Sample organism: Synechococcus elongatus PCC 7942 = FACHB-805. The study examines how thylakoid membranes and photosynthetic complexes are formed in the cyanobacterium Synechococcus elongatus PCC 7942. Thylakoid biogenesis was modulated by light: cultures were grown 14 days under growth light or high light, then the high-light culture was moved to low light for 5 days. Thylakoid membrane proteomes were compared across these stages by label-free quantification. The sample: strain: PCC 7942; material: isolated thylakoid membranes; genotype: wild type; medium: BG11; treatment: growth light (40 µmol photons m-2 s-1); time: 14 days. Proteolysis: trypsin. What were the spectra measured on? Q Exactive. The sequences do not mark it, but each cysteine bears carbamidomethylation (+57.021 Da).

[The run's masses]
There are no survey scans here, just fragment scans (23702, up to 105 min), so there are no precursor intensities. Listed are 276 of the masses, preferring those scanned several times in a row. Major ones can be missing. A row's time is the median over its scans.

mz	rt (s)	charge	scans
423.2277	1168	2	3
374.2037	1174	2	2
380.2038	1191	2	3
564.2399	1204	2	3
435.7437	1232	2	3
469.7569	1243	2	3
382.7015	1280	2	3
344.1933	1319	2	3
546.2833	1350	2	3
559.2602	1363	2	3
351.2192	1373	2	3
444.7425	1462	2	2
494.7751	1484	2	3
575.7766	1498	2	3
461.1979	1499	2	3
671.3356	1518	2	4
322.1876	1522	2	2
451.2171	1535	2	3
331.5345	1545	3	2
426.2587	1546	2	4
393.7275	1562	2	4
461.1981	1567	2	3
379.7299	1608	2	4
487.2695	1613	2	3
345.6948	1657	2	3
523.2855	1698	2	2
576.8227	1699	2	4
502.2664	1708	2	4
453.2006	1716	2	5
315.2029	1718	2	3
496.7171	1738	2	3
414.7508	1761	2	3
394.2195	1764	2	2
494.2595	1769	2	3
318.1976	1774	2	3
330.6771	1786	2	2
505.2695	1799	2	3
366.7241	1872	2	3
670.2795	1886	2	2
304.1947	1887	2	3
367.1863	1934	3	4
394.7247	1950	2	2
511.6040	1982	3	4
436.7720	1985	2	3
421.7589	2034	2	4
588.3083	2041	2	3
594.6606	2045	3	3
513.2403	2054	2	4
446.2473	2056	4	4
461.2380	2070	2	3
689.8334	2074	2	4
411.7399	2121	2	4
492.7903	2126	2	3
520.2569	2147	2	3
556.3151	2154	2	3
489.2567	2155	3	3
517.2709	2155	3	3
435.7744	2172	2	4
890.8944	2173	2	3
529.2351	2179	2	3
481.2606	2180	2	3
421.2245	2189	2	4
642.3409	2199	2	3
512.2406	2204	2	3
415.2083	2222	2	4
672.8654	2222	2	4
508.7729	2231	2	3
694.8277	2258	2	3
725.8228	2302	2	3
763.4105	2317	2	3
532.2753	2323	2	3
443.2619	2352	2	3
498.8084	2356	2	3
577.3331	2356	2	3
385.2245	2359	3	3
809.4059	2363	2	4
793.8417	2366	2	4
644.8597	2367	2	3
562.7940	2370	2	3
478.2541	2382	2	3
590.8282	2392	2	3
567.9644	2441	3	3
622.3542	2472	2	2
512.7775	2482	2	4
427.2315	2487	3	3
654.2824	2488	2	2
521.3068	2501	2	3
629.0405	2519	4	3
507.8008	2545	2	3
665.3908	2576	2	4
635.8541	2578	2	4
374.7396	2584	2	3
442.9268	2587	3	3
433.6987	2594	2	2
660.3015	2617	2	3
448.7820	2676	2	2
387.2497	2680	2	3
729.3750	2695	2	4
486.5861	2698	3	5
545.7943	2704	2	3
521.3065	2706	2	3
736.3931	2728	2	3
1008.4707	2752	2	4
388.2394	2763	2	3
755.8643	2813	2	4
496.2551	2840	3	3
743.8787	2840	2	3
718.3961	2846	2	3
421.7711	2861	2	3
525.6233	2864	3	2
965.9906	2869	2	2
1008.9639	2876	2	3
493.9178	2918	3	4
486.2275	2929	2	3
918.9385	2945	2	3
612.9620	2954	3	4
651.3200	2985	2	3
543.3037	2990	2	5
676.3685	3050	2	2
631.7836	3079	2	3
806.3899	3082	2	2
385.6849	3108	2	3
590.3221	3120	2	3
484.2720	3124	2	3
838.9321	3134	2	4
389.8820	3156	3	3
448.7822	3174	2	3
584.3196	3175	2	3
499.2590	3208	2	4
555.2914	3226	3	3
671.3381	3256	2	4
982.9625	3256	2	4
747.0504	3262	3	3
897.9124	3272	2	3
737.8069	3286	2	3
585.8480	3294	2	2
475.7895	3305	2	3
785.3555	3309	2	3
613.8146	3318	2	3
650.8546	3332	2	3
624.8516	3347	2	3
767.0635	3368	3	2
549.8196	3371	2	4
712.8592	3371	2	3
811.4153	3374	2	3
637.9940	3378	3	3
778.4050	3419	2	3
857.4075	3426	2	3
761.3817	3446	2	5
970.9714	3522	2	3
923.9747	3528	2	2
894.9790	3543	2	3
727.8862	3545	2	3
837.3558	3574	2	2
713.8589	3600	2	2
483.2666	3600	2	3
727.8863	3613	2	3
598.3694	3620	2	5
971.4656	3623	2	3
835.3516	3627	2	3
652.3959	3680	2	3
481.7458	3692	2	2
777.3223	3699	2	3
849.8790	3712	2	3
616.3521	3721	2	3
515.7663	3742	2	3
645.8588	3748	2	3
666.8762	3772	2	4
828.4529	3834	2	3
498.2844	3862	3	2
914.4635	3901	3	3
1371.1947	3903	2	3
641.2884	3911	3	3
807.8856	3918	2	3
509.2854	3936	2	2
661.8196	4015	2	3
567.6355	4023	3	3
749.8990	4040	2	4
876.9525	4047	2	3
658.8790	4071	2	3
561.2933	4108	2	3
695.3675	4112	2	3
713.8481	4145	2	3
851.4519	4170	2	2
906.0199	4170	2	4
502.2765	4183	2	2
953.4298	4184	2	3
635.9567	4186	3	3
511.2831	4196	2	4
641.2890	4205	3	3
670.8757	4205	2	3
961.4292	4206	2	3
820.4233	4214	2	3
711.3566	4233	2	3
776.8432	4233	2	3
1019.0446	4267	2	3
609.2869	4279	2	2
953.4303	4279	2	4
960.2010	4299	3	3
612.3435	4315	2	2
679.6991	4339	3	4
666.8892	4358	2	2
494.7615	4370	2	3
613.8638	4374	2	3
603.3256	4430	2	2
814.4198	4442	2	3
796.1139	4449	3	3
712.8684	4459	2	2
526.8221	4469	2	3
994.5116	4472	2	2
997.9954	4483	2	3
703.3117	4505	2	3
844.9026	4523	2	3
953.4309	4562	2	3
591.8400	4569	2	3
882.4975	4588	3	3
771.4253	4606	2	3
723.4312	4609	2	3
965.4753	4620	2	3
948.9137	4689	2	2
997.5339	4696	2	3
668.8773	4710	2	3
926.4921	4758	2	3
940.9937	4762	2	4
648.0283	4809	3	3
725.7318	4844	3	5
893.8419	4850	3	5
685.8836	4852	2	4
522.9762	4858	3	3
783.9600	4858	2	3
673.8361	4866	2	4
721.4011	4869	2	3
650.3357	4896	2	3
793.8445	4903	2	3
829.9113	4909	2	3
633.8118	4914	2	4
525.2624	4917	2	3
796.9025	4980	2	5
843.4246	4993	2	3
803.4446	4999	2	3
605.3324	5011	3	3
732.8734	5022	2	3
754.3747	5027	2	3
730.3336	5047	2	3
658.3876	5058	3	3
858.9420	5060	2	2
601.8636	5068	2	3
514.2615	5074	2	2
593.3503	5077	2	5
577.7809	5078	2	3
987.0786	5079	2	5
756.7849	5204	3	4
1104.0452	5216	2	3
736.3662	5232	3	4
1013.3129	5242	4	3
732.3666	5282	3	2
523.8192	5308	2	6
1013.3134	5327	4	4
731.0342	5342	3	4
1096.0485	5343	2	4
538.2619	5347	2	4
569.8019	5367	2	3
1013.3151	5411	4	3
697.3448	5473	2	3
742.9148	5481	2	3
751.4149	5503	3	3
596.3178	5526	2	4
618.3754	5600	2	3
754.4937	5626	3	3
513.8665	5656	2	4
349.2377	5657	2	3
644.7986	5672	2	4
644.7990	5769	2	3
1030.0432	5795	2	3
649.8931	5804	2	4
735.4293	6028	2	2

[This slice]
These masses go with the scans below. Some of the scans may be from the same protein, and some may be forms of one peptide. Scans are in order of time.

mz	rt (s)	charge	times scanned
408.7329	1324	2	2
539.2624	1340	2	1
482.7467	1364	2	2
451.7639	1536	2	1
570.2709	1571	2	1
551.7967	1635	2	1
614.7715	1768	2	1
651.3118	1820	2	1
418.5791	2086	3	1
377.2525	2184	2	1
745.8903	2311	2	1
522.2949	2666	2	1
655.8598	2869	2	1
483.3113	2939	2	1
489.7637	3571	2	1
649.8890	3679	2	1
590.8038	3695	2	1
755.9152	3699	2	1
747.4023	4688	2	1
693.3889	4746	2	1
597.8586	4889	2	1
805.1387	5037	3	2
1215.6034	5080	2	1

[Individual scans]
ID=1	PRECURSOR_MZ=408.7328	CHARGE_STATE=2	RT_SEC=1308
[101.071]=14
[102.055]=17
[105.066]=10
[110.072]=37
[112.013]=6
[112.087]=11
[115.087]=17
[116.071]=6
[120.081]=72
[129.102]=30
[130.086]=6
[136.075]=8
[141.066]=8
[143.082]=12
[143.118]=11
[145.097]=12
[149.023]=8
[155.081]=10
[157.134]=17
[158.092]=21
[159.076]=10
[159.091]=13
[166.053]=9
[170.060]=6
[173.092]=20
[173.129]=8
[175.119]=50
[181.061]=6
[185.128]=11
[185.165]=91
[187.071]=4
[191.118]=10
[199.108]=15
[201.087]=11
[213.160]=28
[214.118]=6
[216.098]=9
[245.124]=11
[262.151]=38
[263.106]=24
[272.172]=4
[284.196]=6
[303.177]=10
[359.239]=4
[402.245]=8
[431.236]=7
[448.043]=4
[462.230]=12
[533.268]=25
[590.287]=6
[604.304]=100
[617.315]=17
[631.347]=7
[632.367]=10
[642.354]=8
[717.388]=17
Top candidate: VLAAAESR
P(correct): 99%
What each peak is:
- y1, 175.119
- y2, 262.151
- y4, 462.230
- y5, 533.268
- y6, 604.304
- y7, 717.388
- b2, 213.160
- b3, 284.196
- y1-NH3, 158.092
- y2-NH3, 245.124
- a2, 185.165
- internal AA-CO, 115.087
- internal AA, 143.082
- internal LA-CO, 157.134
- internal AE-CO, 173.092
- internal LA, 185.128
- internal AE, 201.087
- internal AAA, 214.118
- imm E, 102.055
- imm R-NH3, 112.087

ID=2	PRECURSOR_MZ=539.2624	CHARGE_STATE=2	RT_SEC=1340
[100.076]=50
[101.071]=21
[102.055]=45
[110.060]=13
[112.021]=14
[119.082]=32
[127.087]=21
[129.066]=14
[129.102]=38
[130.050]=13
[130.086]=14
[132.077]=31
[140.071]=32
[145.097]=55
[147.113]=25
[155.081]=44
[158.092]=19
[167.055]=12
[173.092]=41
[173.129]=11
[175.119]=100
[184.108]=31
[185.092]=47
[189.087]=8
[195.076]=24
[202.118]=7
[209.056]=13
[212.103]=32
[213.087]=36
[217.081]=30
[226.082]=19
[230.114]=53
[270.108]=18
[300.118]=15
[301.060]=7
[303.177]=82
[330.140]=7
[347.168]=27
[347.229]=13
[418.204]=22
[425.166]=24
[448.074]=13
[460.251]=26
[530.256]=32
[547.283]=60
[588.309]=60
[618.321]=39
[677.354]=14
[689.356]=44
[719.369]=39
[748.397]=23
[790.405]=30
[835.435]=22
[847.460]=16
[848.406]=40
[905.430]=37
Top candidate: QTETASLGDR
P(correct): 99%
What each peak is:
- y1, 175.119
- y3, 347.168
- y4, 460.251
- y5, 547.283
- y6, 618.321
- y7, 719.369
- y8, 848.406
- b2, 230.114
- y1-NH3, 158.092
- y3-NH3, 330.140
- b2-H2O, 212.103
- b2-NH3, 213.087
- a1, 101.071
- a2, 202.118
- p-H2O^2, 530.256
- imm E, 102.055

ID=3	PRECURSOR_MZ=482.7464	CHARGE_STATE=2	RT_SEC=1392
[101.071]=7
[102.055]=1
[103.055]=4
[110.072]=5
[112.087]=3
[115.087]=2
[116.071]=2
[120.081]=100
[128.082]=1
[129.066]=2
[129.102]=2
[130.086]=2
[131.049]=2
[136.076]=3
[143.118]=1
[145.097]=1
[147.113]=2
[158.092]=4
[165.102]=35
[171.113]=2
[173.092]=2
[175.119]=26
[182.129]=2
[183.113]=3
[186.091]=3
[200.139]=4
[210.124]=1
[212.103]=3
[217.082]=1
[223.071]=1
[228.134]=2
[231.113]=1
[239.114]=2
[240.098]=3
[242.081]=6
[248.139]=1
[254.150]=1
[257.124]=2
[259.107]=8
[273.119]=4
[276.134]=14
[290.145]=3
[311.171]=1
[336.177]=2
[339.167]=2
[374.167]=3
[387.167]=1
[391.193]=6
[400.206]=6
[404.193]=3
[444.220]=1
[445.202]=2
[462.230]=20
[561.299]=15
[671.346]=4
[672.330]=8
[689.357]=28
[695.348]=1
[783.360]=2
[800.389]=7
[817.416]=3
Top candidate: FQQVATDR
P(correct): 99%
What each peak is:
- y1, 175.119
- y2, 290.145
- y3, 391.193
- y4, 462.230
- y5, 561.299
- y6, 689.357
- y7, 817.416
- b2, 276.134
- b3, 404.193
- y1-NH3, 158.092
- y2-NH3, 273.119
- y3-NH3, 374.167
- y4-H2O, 444.220
- y4-NH3, 445.202
- y6-H2O, 671.346
- y6-NH3, 672.330
- y6-H2O^2, 336.177
- y7-NH3, 800.389
- y7-H2O^2, 400.206
- b2-NH3, 259.107
- b3-NH3, 387.167
- a2, 248.139
- internal VA-CO, 143.118
- internal AT-CO, 145.097
- internal VA, 171.113
- internal AT, 173.092
- internal QV-CO, 200.139
- internal TD, 217.082
- internal QV, 228.134
- internal QQ, 257.124
- imm Q, 101.071
- imm R-NH3, 112.087
- imm F, 120.081

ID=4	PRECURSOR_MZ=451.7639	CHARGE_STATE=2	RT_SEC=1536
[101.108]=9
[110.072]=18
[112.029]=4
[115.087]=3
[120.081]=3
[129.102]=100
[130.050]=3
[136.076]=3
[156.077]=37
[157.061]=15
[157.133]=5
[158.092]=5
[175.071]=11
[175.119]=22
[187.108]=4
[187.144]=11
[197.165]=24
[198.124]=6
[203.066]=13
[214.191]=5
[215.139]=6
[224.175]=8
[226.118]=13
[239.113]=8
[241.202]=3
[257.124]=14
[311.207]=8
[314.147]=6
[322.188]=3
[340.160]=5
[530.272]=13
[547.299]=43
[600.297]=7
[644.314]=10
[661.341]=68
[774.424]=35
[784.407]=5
Top candidate: KINPQFR
P(correct): 99%
What each peak is:
- y1, 175.119
- y2, 322.188
- y4, 547.299
- y5, 661.341
- y6, 774.424
- y1-NH3, 158.092
- y4-NH3, 530.272
- y5-NH3, 644.314
- b2-H2O, 224.175
- a1, 101.108
- a2, 214.191
- internal PQ-CO, 198.124
- internal PQ, 226.118
- internal NPQ, 340.160
- imm F, 120.081

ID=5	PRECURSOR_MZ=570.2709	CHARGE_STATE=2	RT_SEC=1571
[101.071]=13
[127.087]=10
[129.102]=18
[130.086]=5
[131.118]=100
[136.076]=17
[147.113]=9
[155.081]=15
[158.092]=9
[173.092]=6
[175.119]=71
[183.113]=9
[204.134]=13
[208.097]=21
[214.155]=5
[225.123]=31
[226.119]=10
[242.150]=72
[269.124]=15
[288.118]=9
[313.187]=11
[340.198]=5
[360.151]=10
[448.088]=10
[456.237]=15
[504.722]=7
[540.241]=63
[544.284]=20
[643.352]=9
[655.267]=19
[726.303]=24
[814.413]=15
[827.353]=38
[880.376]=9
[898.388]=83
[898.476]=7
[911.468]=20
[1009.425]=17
Top candidate: LQATADYSDR
P(correct): 99%
What each peak is:
- y1, 175.119
- y4, 540.241
- y5, 655.267
- y6, 726.303
- y7, 827.353
- y8, 898.388
- b2, 242.150
- b3, 313.187
- y1-NH3, 158.092
- y3-NH3, 360.151
- y8-H2O, 880.376
- y9-NH3, 1009.425
- y9-H2O^2, 504.722
- b2-NH3, 225.123
- a2, 214.155
- internal AT-H2O, 155.081
- internal AT, 173.092
- internal TAD, 288.118
- imm Q, 101.071
- imm Y, 136.076

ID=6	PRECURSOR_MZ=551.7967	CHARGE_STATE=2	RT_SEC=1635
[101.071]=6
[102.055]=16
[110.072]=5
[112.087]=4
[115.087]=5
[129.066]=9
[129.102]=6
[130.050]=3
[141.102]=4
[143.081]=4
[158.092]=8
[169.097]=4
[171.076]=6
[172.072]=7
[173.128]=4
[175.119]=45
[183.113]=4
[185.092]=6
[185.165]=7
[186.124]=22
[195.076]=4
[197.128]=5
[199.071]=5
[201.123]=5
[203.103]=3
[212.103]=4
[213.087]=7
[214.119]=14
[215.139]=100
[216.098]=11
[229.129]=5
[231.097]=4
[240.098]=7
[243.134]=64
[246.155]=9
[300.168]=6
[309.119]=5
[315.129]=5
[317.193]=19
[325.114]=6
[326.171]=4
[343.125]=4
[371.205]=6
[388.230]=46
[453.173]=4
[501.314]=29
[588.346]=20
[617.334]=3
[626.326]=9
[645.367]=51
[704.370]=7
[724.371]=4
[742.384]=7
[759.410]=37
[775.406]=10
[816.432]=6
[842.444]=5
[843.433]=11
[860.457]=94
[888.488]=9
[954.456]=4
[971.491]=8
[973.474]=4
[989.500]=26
Top candidate: IETNGSLAAAR
P(correct): 99%
What each peak is:
- y1, 175.119
- y2, 246.155
- y3, 317.193
- y4, 388.230
- y5, 501.314
- y6, 588.346
- y7, 645.367
- y8, 759.410
- y9, 860.457
- y10, 989.500
- b2, 243.134
- y1-NH3, 158.092
- y2-NH3, 229.129
- y3-NH3, 300.168
- y4-NH3, 371.205
- y8-NH3, 742.384
- y9-H2O, 842.444
- y9-NH3, 843.433
- y10-H2O, 971.491
- b3-H2O, 326.171
- a2, 215.139
- internal AA-CO, 115.087
- internal AA, 143.081
- internal NG, 172.072
- internal SL-CO, 173.128
- internal SL-H2O, 183.113
- internal SL, 201.123
- internal ET-CO, 203.103
- internal ET-H2O, 213.087
- internal AAA, 214.119
- internal TN, 216.098
- internal ET, 231.097
- imm E, 102.055
- imm R-NH3, 112.087

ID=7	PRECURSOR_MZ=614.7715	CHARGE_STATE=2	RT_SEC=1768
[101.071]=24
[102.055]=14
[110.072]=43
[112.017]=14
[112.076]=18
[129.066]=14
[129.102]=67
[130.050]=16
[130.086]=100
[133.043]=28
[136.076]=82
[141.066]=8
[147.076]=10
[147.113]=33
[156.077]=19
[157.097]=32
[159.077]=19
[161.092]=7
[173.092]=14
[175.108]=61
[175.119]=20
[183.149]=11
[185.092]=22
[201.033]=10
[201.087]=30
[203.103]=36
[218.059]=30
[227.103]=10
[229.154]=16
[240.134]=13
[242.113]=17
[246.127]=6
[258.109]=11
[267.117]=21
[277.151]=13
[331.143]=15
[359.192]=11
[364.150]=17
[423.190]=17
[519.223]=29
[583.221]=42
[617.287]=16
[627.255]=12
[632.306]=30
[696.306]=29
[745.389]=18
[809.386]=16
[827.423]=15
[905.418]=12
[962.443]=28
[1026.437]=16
Top candidate: TTGCLICM(+15.99)EK
P(correct): 95%
What each peak is:
- y1, 147.113
- y3, 423.190
- y4, 583.221
- y5, 696.306
- y6, 809.386
- y8, 1026.437
- b2, 203.103
- y1-H2O, 129.102
- y1-NH3, 130.086
- y3-CH4SO, 359.192
- y4-CH4SO, 519.223
- y5-CH4SO, 632.306
- y6-CH4SO, 745.389
- y7-CH4SO, 905.418
- y8-CH4SO, 962.443
- b2-H2O, 185.092
- b3-H2O, 242.113
- a2, 175.108
- internal GCL, 331.143
- imm E, 102.055
- imm C(cam), 133.043

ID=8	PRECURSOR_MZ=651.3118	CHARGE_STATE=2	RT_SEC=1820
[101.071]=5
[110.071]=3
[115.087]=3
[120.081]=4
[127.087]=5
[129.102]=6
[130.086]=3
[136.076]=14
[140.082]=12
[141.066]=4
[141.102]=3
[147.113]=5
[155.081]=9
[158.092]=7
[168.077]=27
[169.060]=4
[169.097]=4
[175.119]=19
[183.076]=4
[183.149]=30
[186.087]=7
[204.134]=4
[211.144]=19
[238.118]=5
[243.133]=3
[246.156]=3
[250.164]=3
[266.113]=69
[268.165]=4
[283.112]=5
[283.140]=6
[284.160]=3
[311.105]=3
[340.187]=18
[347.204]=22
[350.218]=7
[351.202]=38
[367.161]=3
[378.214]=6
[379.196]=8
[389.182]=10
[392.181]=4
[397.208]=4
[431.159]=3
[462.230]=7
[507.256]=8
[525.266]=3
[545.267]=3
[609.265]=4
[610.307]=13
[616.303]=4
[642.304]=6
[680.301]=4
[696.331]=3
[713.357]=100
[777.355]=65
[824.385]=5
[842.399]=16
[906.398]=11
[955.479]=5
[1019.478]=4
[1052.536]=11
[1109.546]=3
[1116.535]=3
Top candidate: QGPLEPAM(+15.99)DTAR
P(correct): 99%
What each peak is:
- y1, 175.119
- y2, 246.156
- y3, 347.204
- y4, 462.230
- y5, 609.265
- y6, 680.301
- y7, 777.355
- y7^2, 389.182
- y8, 906.398
- y9, 1019.478
- y10, 1116.535
- b2, 186.087
- b3, 283.140
- b5, 525.266
- y5-CH4SO, 545.267
- y6-CH4SO, 616.303
- y7-CH4SO, 713.357
- y8-CH4SO, 842.399
- y9-CH4SO, 955.479
- y10-CH4SO, 1052.536
- b2-H2O, 168.077
- b2-NH3, 169.060
- b3-NH3, 266.113
- b4-H2O, 378.214
- b4-NH3, 379.196
- b5-H2O, 507.256
- a1, 101.071
- a2, 158.092
- p-H2O^2, 642.304
- internal GP-CO, 127.087
- internal PA-CO, 141.102
- internal GP, 155.081
- internal PA, 169.097
- internal PL-CO, 183.149
- internal PL, 211.144
- internal LE, 243.133
- internal GPL, 268.165
- internal PLE, 340.187
- internal GPLE, 397.208
- internal PAM(+15.99)D, 431.159

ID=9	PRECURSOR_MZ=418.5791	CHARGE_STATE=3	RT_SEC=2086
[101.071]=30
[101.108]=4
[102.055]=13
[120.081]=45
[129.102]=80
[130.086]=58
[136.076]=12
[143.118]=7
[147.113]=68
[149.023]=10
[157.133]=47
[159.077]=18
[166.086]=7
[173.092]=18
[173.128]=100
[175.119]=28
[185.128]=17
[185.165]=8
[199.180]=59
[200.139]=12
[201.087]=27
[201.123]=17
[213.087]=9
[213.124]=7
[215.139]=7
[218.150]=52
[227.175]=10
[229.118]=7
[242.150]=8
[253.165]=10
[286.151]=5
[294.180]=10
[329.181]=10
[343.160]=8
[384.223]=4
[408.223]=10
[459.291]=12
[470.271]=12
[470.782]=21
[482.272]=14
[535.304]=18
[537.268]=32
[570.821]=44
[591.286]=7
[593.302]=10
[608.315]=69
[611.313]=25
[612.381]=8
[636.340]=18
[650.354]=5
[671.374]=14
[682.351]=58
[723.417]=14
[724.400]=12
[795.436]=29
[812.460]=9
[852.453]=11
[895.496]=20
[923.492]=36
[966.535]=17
Top candidate: IAELRPDLQAK
P(correct): 99%
What each peak is:
- y1, 147.113
- y2, 218.150
- y4, 459.291
- y6, 671.374
- y8^2, 470.782
- y9^2, 535.304
- y10^2, 570.821
- b2, 185.128
- b7, 795.436
- y1-H2O, 129.102
- y1-NH3, 130.086
- y2-H2O, 200.139
- y2-NH3, 201.123
- y3-NH3, 329.181
- a2, 157.133
- internal AELR, 470.271
- internal LRPD, 482.272
- imm Q, 101.071
- imm K, 101.108
- imm E, 102.055

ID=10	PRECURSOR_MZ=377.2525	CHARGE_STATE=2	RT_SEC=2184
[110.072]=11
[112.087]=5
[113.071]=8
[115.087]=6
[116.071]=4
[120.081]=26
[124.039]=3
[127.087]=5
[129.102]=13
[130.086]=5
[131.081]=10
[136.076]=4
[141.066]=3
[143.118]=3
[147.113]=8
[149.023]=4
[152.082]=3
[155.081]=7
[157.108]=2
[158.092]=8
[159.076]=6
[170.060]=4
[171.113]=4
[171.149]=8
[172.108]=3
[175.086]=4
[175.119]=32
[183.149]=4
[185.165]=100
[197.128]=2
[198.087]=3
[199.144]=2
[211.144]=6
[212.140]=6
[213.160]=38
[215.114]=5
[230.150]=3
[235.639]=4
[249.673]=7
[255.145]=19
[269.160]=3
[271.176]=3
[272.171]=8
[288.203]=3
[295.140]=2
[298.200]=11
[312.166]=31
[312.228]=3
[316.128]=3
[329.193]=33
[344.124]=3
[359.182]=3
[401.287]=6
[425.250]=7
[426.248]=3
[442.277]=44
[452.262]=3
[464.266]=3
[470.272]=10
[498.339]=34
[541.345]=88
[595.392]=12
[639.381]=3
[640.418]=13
Top candidate: LVVIGPR
P(correct): 99%
What each peak is:
- y1, 175.119
- y2, 272.171
- y3, 329.193
- y4, 442.277
- y5, 541.345
- y5^2, 271.176
- y6, 640.418
- b2, 213.160
- b3, 312.228
- y1-H2O, 157.108
- y1-NH3, 158.092
- y2-NH3, 255.145
- y3-NH3, 312.166
- y4-NH3, 425.250
- a2, 185.165
- internal GP-CO, 127.087
- internal IG-CO, 143.118
- internal GP, 155.081
- internal IG, 171.113
- internal VV-CO, 171.149
- internal VV, 199.144
- imm R-NH3, 112.087

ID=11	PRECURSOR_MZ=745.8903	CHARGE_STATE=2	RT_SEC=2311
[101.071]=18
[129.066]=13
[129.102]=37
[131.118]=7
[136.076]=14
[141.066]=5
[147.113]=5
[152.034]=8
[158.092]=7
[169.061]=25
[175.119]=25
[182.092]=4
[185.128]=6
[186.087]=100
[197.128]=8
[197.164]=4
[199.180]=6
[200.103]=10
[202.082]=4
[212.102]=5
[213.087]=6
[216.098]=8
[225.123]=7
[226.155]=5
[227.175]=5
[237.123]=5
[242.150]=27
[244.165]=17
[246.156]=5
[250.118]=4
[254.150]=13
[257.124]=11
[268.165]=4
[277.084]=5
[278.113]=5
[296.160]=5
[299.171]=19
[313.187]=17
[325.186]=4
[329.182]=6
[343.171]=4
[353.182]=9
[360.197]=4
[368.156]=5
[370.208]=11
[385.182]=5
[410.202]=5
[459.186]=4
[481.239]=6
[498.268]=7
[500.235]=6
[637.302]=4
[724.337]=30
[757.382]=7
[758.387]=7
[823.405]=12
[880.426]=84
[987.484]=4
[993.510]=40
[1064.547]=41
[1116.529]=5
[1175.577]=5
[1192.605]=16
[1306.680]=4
Top candidate: GQIQAIGVSNYNAR
P(correct): 99%
What each peak is:
- y1, 175.119
- y2, 246.156
- y3, 360.197
- y5, 637.302
- y6, 724.337
- y7, 823.405
- y8, 880.426
- y9, 993.510
- y10, 1064.547
- y11, 1192.605
- b2, 186.087
- b3, 299.171
- b5, 498.268
- y3-NH3, 343.171
- y11-NH3, 1175.577
- b2-NH3, 169.061
- b4-NH3, 410.202
- b5-NH3, 481.239
- a2, 158.092
- internal AI, 185.128
- internal QA, 200.103
- internal SN, 202.082
- internal QI, 242.150
- internal NY-CO, 250.118
- internal NY, 278.113
- internal IQA, 313.187
- internal QIQ, 370.208
- imm Q, 101.071
- imm Y, 136.076

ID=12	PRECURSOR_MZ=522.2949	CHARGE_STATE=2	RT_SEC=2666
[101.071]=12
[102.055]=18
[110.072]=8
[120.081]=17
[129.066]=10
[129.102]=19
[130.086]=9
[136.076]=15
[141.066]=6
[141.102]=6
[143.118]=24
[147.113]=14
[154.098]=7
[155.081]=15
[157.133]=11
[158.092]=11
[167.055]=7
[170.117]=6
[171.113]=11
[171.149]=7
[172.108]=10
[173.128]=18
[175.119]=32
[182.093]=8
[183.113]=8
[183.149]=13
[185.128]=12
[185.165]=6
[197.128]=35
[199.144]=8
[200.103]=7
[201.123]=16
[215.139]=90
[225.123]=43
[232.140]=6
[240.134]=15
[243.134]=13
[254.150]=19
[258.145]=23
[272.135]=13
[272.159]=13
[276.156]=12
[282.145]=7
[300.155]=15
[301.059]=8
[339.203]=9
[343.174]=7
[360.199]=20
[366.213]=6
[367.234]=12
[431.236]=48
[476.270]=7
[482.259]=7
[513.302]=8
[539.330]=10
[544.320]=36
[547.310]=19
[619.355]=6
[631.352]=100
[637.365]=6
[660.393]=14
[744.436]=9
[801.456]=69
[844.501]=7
Top candidate: ELGLSLAANR
P(correct): 99%
What each peak is:
- y1, 175.119
- y3, 360.199
- y4, 431.236
- y5, 544.320
- y6, 631.352
- y7, 744.436
- y8, 801.456
- b2, 243.134
- b3, 300.155
- y1-NH3, 158.092
- y2-NH3, 272.135
- y3-NH3, 343.174
- b2-H2O, 225.123
- b3-H2O, 282.145
- b5-H2O, 482.259
- a1, 102.055
- a2, 215.139
- a3, 272.159
- internal LG-CO, 143.118
- internal LA-CO, 157.133
- internal LG, 171.113
- internal LS-CO, 173.128
- internal LS-H2O, 183.113
- internal LA, 185.128
- internal LS, 201.123
- internal GLS-H2O, 240.134
- internal GLS, 258.145

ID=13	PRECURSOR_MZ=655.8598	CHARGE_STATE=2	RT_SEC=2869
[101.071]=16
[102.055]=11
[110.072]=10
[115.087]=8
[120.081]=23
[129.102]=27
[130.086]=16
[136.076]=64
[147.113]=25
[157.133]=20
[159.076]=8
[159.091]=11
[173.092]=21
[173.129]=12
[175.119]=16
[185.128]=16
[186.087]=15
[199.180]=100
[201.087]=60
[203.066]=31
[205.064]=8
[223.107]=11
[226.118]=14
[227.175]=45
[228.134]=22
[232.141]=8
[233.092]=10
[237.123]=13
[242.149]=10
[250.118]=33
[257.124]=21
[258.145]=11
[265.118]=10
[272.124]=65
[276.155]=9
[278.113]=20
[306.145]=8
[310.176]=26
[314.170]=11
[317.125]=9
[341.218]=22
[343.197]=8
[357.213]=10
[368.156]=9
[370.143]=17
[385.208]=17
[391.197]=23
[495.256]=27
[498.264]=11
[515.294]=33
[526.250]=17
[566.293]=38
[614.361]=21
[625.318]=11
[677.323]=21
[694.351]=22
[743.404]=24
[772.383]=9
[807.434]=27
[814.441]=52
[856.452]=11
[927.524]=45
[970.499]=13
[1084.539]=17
Top candidate: LLNYLQAGQYK
P(correct): 99%
What each peak is:
- y1, 147.113
- y2, 310.176
- y4, 495.256
- y5, 566.293
- y6, 694.351
- y7, 807.434
- y8, 970.499
- y9, 1084.539
- b2, 227.175
- b3, 341.218
- y1-H2O, 129.102
- y1-NH3, 130.086
- y6-NH3, 677.323
- b8-NH3, 856.452
- a2, 199.180
- internal QAG, 257.124
- internal LNY, 391.197
- imm Q, 101.071
- imm Y, 136.076

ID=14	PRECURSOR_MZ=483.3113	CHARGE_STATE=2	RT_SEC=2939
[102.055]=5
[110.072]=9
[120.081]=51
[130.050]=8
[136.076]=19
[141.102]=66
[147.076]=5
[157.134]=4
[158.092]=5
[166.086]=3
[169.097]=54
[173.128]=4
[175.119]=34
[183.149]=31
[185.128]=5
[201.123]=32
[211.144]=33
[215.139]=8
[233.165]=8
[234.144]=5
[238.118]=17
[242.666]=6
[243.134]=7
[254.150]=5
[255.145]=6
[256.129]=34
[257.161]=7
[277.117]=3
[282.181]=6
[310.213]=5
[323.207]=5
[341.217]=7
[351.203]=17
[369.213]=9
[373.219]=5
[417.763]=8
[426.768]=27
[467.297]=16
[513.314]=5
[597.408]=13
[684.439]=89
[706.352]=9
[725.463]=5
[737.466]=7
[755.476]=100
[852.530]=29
Top candidate: LPASLPLVR
P(correct): 99%
What each peak is:
- y1, 175.119
- y4^2, 242.666
- y5, 597.408
- y6, 684.439
- y7, 755.476
- y8, 852.530
- y8^2, 426.768
- b2, 211.144
- b3, 282.181
- b4, 369.213
- y1-NH3, 158.092
- y2-NH3, 257.161
- y4-NH3, 467.297
- y7-H2O, 737.466
- y8-H2O^2, 417.763
- b4-H2O, 351.203
- a2, 183.149
- a4, 341.217
- internal PA-CO, 141.102
- internal PA, 169.097
- internal SL-CO, 173.128
- internal SL, 201.123
- internal PAS-H2O, 238.118
- internal PAS, 256.129
- internal PLV, 310.213

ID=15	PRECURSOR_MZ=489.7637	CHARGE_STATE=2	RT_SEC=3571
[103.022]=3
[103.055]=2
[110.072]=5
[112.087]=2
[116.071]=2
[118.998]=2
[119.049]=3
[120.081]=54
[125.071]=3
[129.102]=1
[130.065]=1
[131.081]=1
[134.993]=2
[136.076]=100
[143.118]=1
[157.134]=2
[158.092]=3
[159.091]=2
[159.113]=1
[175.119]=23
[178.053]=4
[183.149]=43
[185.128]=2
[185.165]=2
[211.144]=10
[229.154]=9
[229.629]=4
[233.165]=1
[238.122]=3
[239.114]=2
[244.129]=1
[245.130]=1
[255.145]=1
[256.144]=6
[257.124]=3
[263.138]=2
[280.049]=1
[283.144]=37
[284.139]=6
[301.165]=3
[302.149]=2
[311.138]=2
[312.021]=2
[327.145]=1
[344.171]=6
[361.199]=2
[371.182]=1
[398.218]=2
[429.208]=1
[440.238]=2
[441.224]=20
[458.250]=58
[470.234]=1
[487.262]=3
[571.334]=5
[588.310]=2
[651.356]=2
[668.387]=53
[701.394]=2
Top candidate: YFPIPWR
P(correct): 98%
What each peak is:
- y1, 175.119
- y2, 361.199
- y3, 458.250
- y4, 571.334
- y5, 668.387
- b2, 311.138
- y1-NH3, 158.092
- y2-NH3, 344.171
- y3-H2O, 440.238
- y3-NH3, 441.224
- y5-NH3, 651.356
- a2, 283.144
- internal PI-CO, 183.149
- internal PI, 211.144
- internal FP, 245.130
- internal PW-CO, 256.144
- internal PW, 284.139
- imm R-NH3, 112.087
- imm F, 120.081
- imm Y, 136.076
- imm W, 159.091

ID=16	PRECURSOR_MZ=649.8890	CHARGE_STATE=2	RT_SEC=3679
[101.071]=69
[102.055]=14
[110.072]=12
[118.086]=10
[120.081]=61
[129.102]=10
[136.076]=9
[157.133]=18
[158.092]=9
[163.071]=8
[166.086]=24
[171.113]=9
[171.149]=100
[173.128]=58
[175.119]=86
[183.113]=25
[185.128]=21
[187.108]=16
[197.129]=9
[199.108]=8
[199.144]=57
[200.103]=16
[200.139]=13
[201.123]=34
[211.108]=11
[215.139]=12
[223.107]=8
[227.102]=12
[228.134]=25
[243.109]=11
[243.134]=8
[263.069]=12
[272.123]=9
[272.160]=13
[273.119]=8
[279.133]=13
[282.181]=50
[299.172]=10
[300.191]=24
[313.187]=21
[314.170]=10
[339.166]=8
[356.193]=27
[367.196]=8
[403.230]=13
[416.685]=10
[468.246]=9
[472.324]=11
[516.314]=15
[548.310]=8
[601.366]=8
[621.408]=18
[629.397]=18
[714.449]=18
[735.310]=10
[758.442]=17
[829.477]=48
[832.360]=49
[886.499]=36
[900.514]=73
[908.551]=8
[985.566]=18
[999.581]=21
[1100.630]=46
Top candidate: VVTVAAELLLDR
P(correct): 99%
What each peak is:
- y1, 175.119
- y3, 403.230
- y4, 516.314
- y5, 629.397
- y6, 758.442
- y7, 829.477
- y8, 900.514
- y9, 999.581
- y10, 1100.630
- b2, 199.144
- b3, 300.191
- y1-NH3, 158.092
- y2-NH3, 273.119
- b3-H2O, 282.181
- a2, 171.149
- internal VA, 171.113
- internal VT-CO, 173.128
- internal VT-H2O, 183.113
- internal VT, 201.123
- internal EL-CO, 215.139
- internal EL, 243.134
- internal AAE, 272.123
- internal TVA, 272.160
- internal AEL, 314.170
- imm E, 102.055

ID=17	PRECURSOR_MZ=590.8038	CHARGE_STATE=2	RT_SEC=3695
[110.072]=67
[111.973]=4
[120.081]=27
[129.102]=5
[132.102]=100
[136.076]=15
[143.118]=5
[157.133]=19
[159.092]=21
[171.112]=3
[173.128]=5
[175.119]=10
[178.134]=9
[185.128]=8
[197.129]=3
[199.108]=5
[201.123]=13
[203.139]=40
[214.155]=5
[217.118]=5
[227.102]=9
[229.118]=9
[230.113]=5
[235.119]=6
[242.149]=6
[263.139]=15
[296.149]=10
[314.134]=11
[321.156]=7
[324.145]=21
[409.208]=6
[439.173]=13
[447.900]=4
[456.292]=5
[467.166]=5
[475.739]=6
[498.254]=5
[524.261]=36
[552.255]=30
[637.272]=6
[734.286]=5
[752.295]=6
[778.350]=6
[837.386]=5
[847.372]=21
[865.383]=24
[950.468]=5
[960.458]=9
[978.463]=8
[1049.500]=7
Top candidate: IDWHPESLAL
P(correct): 99%
What each peak is:
- y1, 132.102
- y2, 203.139
- b2, 229.118
- b4, 552.255
- b6, 778.350
- b7, 865.383
- b8, 978.463
- b9, 1049.500
- y2-H2O, 185.128
- b7-H2O, 847.372
- b8-H2O, 960.458
- a2, 201.123
- a4, 524.261
- a7, 837.386
- a8, 950.468
- internal PE-CO, 199.108
- internal PE, 227.102
- internal HP, 235.119
- internal WH-CO, 296.149
- internal PES, 314.134
- internal WH, 324.145
- internal DWH, 439.173
- internal PESLA, 498.254
- imm H, 110.072
- imm W, 159.092

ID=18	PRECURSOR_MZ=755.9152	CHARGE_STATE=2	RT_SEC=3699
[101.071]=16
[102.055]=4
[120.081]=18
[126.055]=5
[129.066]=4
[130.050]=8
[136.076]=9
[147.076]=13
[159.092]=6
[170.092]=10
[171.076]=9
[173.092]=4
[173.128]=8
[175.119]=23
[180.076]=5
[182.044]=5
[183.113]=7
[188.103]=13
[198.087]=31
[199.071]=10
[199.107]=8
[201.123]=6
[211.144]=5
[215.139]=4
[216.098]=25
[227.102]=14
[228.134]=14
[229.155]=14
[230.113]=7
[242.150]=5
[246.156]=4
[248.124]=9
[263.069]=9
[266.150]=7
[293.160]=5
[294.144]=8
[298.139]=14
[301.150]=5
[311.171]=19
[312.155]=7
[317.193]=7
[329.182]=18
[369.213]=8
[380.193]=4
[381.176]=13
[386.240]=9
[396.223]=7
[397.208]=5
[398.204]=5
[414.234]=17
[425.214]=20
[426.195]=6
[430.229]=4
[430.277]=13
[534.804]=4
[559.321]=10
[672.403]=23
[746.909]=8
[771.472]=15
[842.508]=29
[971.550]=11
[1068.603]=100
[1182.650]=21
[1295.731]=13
Top candidate: QSLNPEAVLEIAAR
P(correct): 99%
What each peak is:
- y1, 175.119
- y2, 246.156
- y3, 317.193
- y4, 430.277
- y5, 559.321
- y6, 672.403
- y7, 771.472
- y7^2, 386.240
- y8, 842.508
- y9, 971.550
- y10, 1068.603
- y10^2, 534.804
- y11, 1182.650
- y12, 1295.731
- b2, 216.098
- b3, 329.182
- b2-H2O, 198.087
- b2-NH3, 199.071
- b3-H2O, 311.171
- b3-NH3, 312.155
- b4-H2O, 425.214
- b4-NH3, 426.195
- a1, 101.071
- a2, 188.103
- p-H2O^2, 746.909
- internal SL-CO, 173.128
- internal SL-H2O, 183.113
- internal PE-CO, 199.107
- internal SL, 201.123
- internal PE, 227.102
- internal LN, 228.134
- internal PEA, 298.139
- internal PEAV, 397.208
- imm E, 102.055

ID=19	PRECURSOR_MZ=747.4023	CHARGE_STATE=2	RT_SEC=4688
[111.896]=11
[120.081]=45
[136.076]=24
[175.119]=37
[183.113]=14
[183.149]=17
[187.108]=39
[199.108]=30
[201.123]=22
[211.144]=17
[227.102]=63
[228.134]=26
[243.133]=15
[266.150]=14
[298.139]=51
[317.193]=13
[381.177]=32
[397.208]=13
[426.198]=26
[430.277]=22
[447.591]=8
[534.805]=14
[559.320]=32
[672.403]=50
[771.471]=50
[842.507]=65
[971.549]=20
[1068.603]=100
Compared with scan 18, the neutral mass is about 17.03 Da lighter. Shared peaks include scan 18's y4, y5, y6, y7, y8, y9, y10 and y10^2.
Top candidate: (-17.03)-QSLNPEAVLEIAAR
P(correct): 99%
What each peak is:
- y1, 175.119
- y3, 317.193
- y4, 430.277
- y5, 559.320
- y6, 672.403
- y7, 771.471
- y8, 842.507
- y9, 971.549
- y10, 1068.603
- y10^2, 534.805
- b4, 426.198
- internal SL-H2O, 183.113
- internal PE-CO, 199.108
- internal SL, 201.123
- internal PE, 227.102
- internal LN, 228.134
- internal LE, 243.133
- internal PEA, 298.139
- internal PEAV, 397.208

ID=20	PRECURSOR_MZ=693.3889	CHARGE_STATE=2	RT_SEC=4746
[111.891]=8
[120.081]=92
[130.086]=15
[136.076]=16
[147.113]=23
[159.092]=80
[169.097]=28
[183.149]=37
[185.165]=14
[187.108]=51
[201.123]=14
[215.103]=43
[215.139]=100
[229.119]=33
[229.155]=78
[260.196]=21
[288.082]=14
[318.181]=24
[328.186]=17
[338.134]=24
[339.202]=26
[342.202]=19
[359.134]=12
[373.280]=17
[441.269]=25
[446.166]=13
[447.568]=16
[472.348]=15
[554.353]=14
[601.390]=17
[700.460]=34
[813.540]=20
Top candidate: VDGDWLVEVLIK
P(correct): 99%
What each peak is:
- y1, 147.113
- y2, 260.196
- y3, 373.280
- y4, 472.348
- y5, 601.390
- y6, 700.460
- y7, 813.540
- b2, 215.103
- y1-NH3, 130.086
- a2, 187.108
- internal DGD, 288.082
- internal VEV, 328.186
- internal LVE, 342.202
- internal GDW, 359.134
- internal LVEV, 441.269
- imm W, 159.092

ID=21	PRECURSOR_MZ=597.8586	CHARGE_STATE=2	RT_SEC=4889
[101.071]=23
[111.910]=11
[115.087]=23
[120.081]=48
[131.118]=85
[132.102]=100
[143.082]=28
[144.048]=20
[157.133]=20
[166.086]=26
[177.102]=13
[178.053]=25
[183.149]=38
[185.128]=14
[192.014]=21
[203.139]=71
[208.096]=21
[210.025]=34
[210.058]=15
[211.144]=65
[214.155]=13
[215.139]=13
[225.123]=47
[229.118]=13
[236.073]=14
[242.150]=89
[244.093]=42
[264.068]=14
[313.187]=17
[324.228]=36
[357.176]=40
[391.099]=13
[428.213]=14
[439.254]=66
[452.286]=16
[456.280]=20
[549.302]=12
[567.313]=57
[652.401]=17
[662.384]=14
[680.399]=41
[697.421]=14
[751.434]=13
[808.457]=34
Top candidate: LQPLLDQLAAL
P(correct): 98%
What each peak is:
- y1, 132.102
- y2, 203.139
- b2, 242.150
- b4, 452.286
- b6, 680.399
- b7, 808.457
- y2-H2O, 185.128
- b2-NH3, 225.123
- b6-H2O, 662.384
- a2, 214.155
- a6, 652.401
- internal QLA, 313.187
- internal PLL, 324.228
- internal LDQ, 357.176
- internal DQLA, 428.213
- internal PLLD, 439.254
- internal PLLDQ, 567.313
- imm Q, 101.071

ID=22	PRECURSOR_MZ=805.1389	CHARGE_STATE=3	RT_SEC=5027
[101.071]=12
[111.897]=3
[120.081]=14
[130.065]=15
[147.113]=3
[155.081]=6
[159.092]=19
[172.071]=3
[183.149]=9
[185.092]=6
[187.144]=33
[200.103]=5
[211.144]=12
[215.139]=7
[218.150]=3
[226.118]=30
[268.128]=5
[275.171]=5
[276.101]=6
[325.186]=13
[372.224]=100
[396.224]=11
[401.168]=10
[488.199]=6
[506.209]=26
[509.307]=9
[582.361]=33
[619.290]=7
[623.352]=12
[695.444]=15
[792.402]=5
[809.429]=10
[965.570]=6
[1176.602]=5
Top candidate: TIPQVALNWLIAQGNVIPIPGAK
P(correct): 90%
What each peak is:
- y1, 147.113
- y2, 218.150
- y3, 275.171
- y4, 372.224
- y6, 582.361
- y7, 695.444
- y10, 965.570
- b2, 215.139
- a2, 187.144
- internal PG, 155.081
- internal GN, 172.071
- internal IP-CO, 183.149
- internal AQ, 200.103
- internal IP, 211.144
- internal PQ, 226.118
- internal PQV, 325.186
- internal PQVA, 396.224
- internal PQVAL, 509.307
- internal PQVALN, 623.352
- imm Q, 101.071
- imm W, 159.092

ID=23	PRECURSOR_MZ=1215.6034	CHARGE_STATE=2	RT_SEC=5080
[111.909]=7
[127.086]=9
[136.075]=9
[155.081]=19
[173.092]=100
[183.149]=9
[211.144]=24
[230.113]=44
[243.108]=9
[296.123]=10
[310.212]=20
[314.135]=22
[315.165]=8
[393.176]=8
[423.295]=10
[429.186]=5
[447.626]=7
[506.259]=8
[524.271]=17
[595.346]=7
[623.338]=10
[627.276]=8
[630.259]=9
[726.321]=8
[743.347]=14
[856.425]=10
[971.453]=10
Top candidate: unidentified

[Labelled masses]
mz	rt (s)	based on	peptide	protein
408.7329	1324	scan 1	VLAAAESR	histidine kinase (Q31KV7)
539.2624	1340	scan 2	QTETASLGDR	histidine kinase (Q31KV7)
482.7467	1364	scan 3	FQQVATDR	histidine kinase (Q31KV7)
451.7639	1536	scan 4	KINPQFR	NADP-dependent oxidoreductase domain-containing protein (Q31SB1)
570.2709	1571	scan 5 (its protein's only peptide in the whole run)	LQATADYSDR	Probable mannosyltransferase (Q31M02) (rests on one peptide)
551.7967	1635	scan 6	IETNGSLAAAR	NADP-dependent oxidoreductase domain-containing protein (Q31SB1)
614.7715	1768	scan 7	TTGCLICM(+15.99)EK	histidine kinase (Q31KV7)
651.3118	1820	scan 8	QGPLEPAM(+15.99)DTAR	histidine kinase (Q31KV7)
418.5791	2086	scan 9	IAELRPDLQAK	histidine kinase (Q31KV7)
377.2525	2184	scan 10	LVVIGPR	histidine kinase (Q31KV7)
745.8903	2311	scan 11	GQIQAIGVSNYNAR	NADP-dependent oxidoreductase domain-containing protein (Q31SB1)
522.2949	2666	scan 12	ELGLSLAANR	histidine kinase (Q31KV7)
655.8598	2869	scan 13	LLNYLQAGQYK	histidine kinase (Q31KV7)
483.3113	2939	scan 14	LPASLPLVR	histidine kinase (Q31KV7)
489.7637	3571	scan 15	YFPIPWR	NADP-dependent oxidoreductase domain-containing protein (Q31SB1)
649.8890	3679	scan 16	VVTVAAELLLDR	histidine kinase (Q31KV7)
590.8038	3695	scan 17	IDWHPESLAL	histidine kinase (Q31KV7)
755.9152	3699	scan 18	QSLNPEAVLEIAAR	histidine kinase (Q31KV7)
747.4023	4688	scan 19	(-17.03)-QSLNPEAVLEIAAR	histidine kinase (Q31KV7)
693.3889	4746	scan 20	VDGDWLVEVLIK	histidine kinase (Q31KV7)
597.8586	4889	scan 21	LQPLLDQLAAL	NADP-dependent oxidoreductase domain-containing protein (Q31SB1)
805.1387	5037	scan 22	TIPQVALNWLIAQGNVIPIPGAK	NADP-dependent oxidoreductase domain-containing protein (Q31SB1)
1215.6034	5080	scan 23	unknown	-

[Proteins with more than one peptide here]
- Scans 1, 2, 3, 7, 8, 9, 10, 12, 13, 14, 16, 17, 18, 19 and 20: 14 peptides of histidine kinase (Synpcc7942_2282, Q31KV7). These scans cover residues 81-88, 112-128, 132-143, 155-177, 203-213, 240-263, 284-293, 303-310, 468-477 and 504-524 of its 637 residues.
- Scans 4, 6, 11, 15, 21 and 22: 6 peptides of NADP-dependent oxidoreductase domain-containing protein (Synpcc7942_0026, Q31SB1). These scans cover residues 90-96, 147-160, 190-200, 234-240, 247-257 and 264-286 of its 325 residues.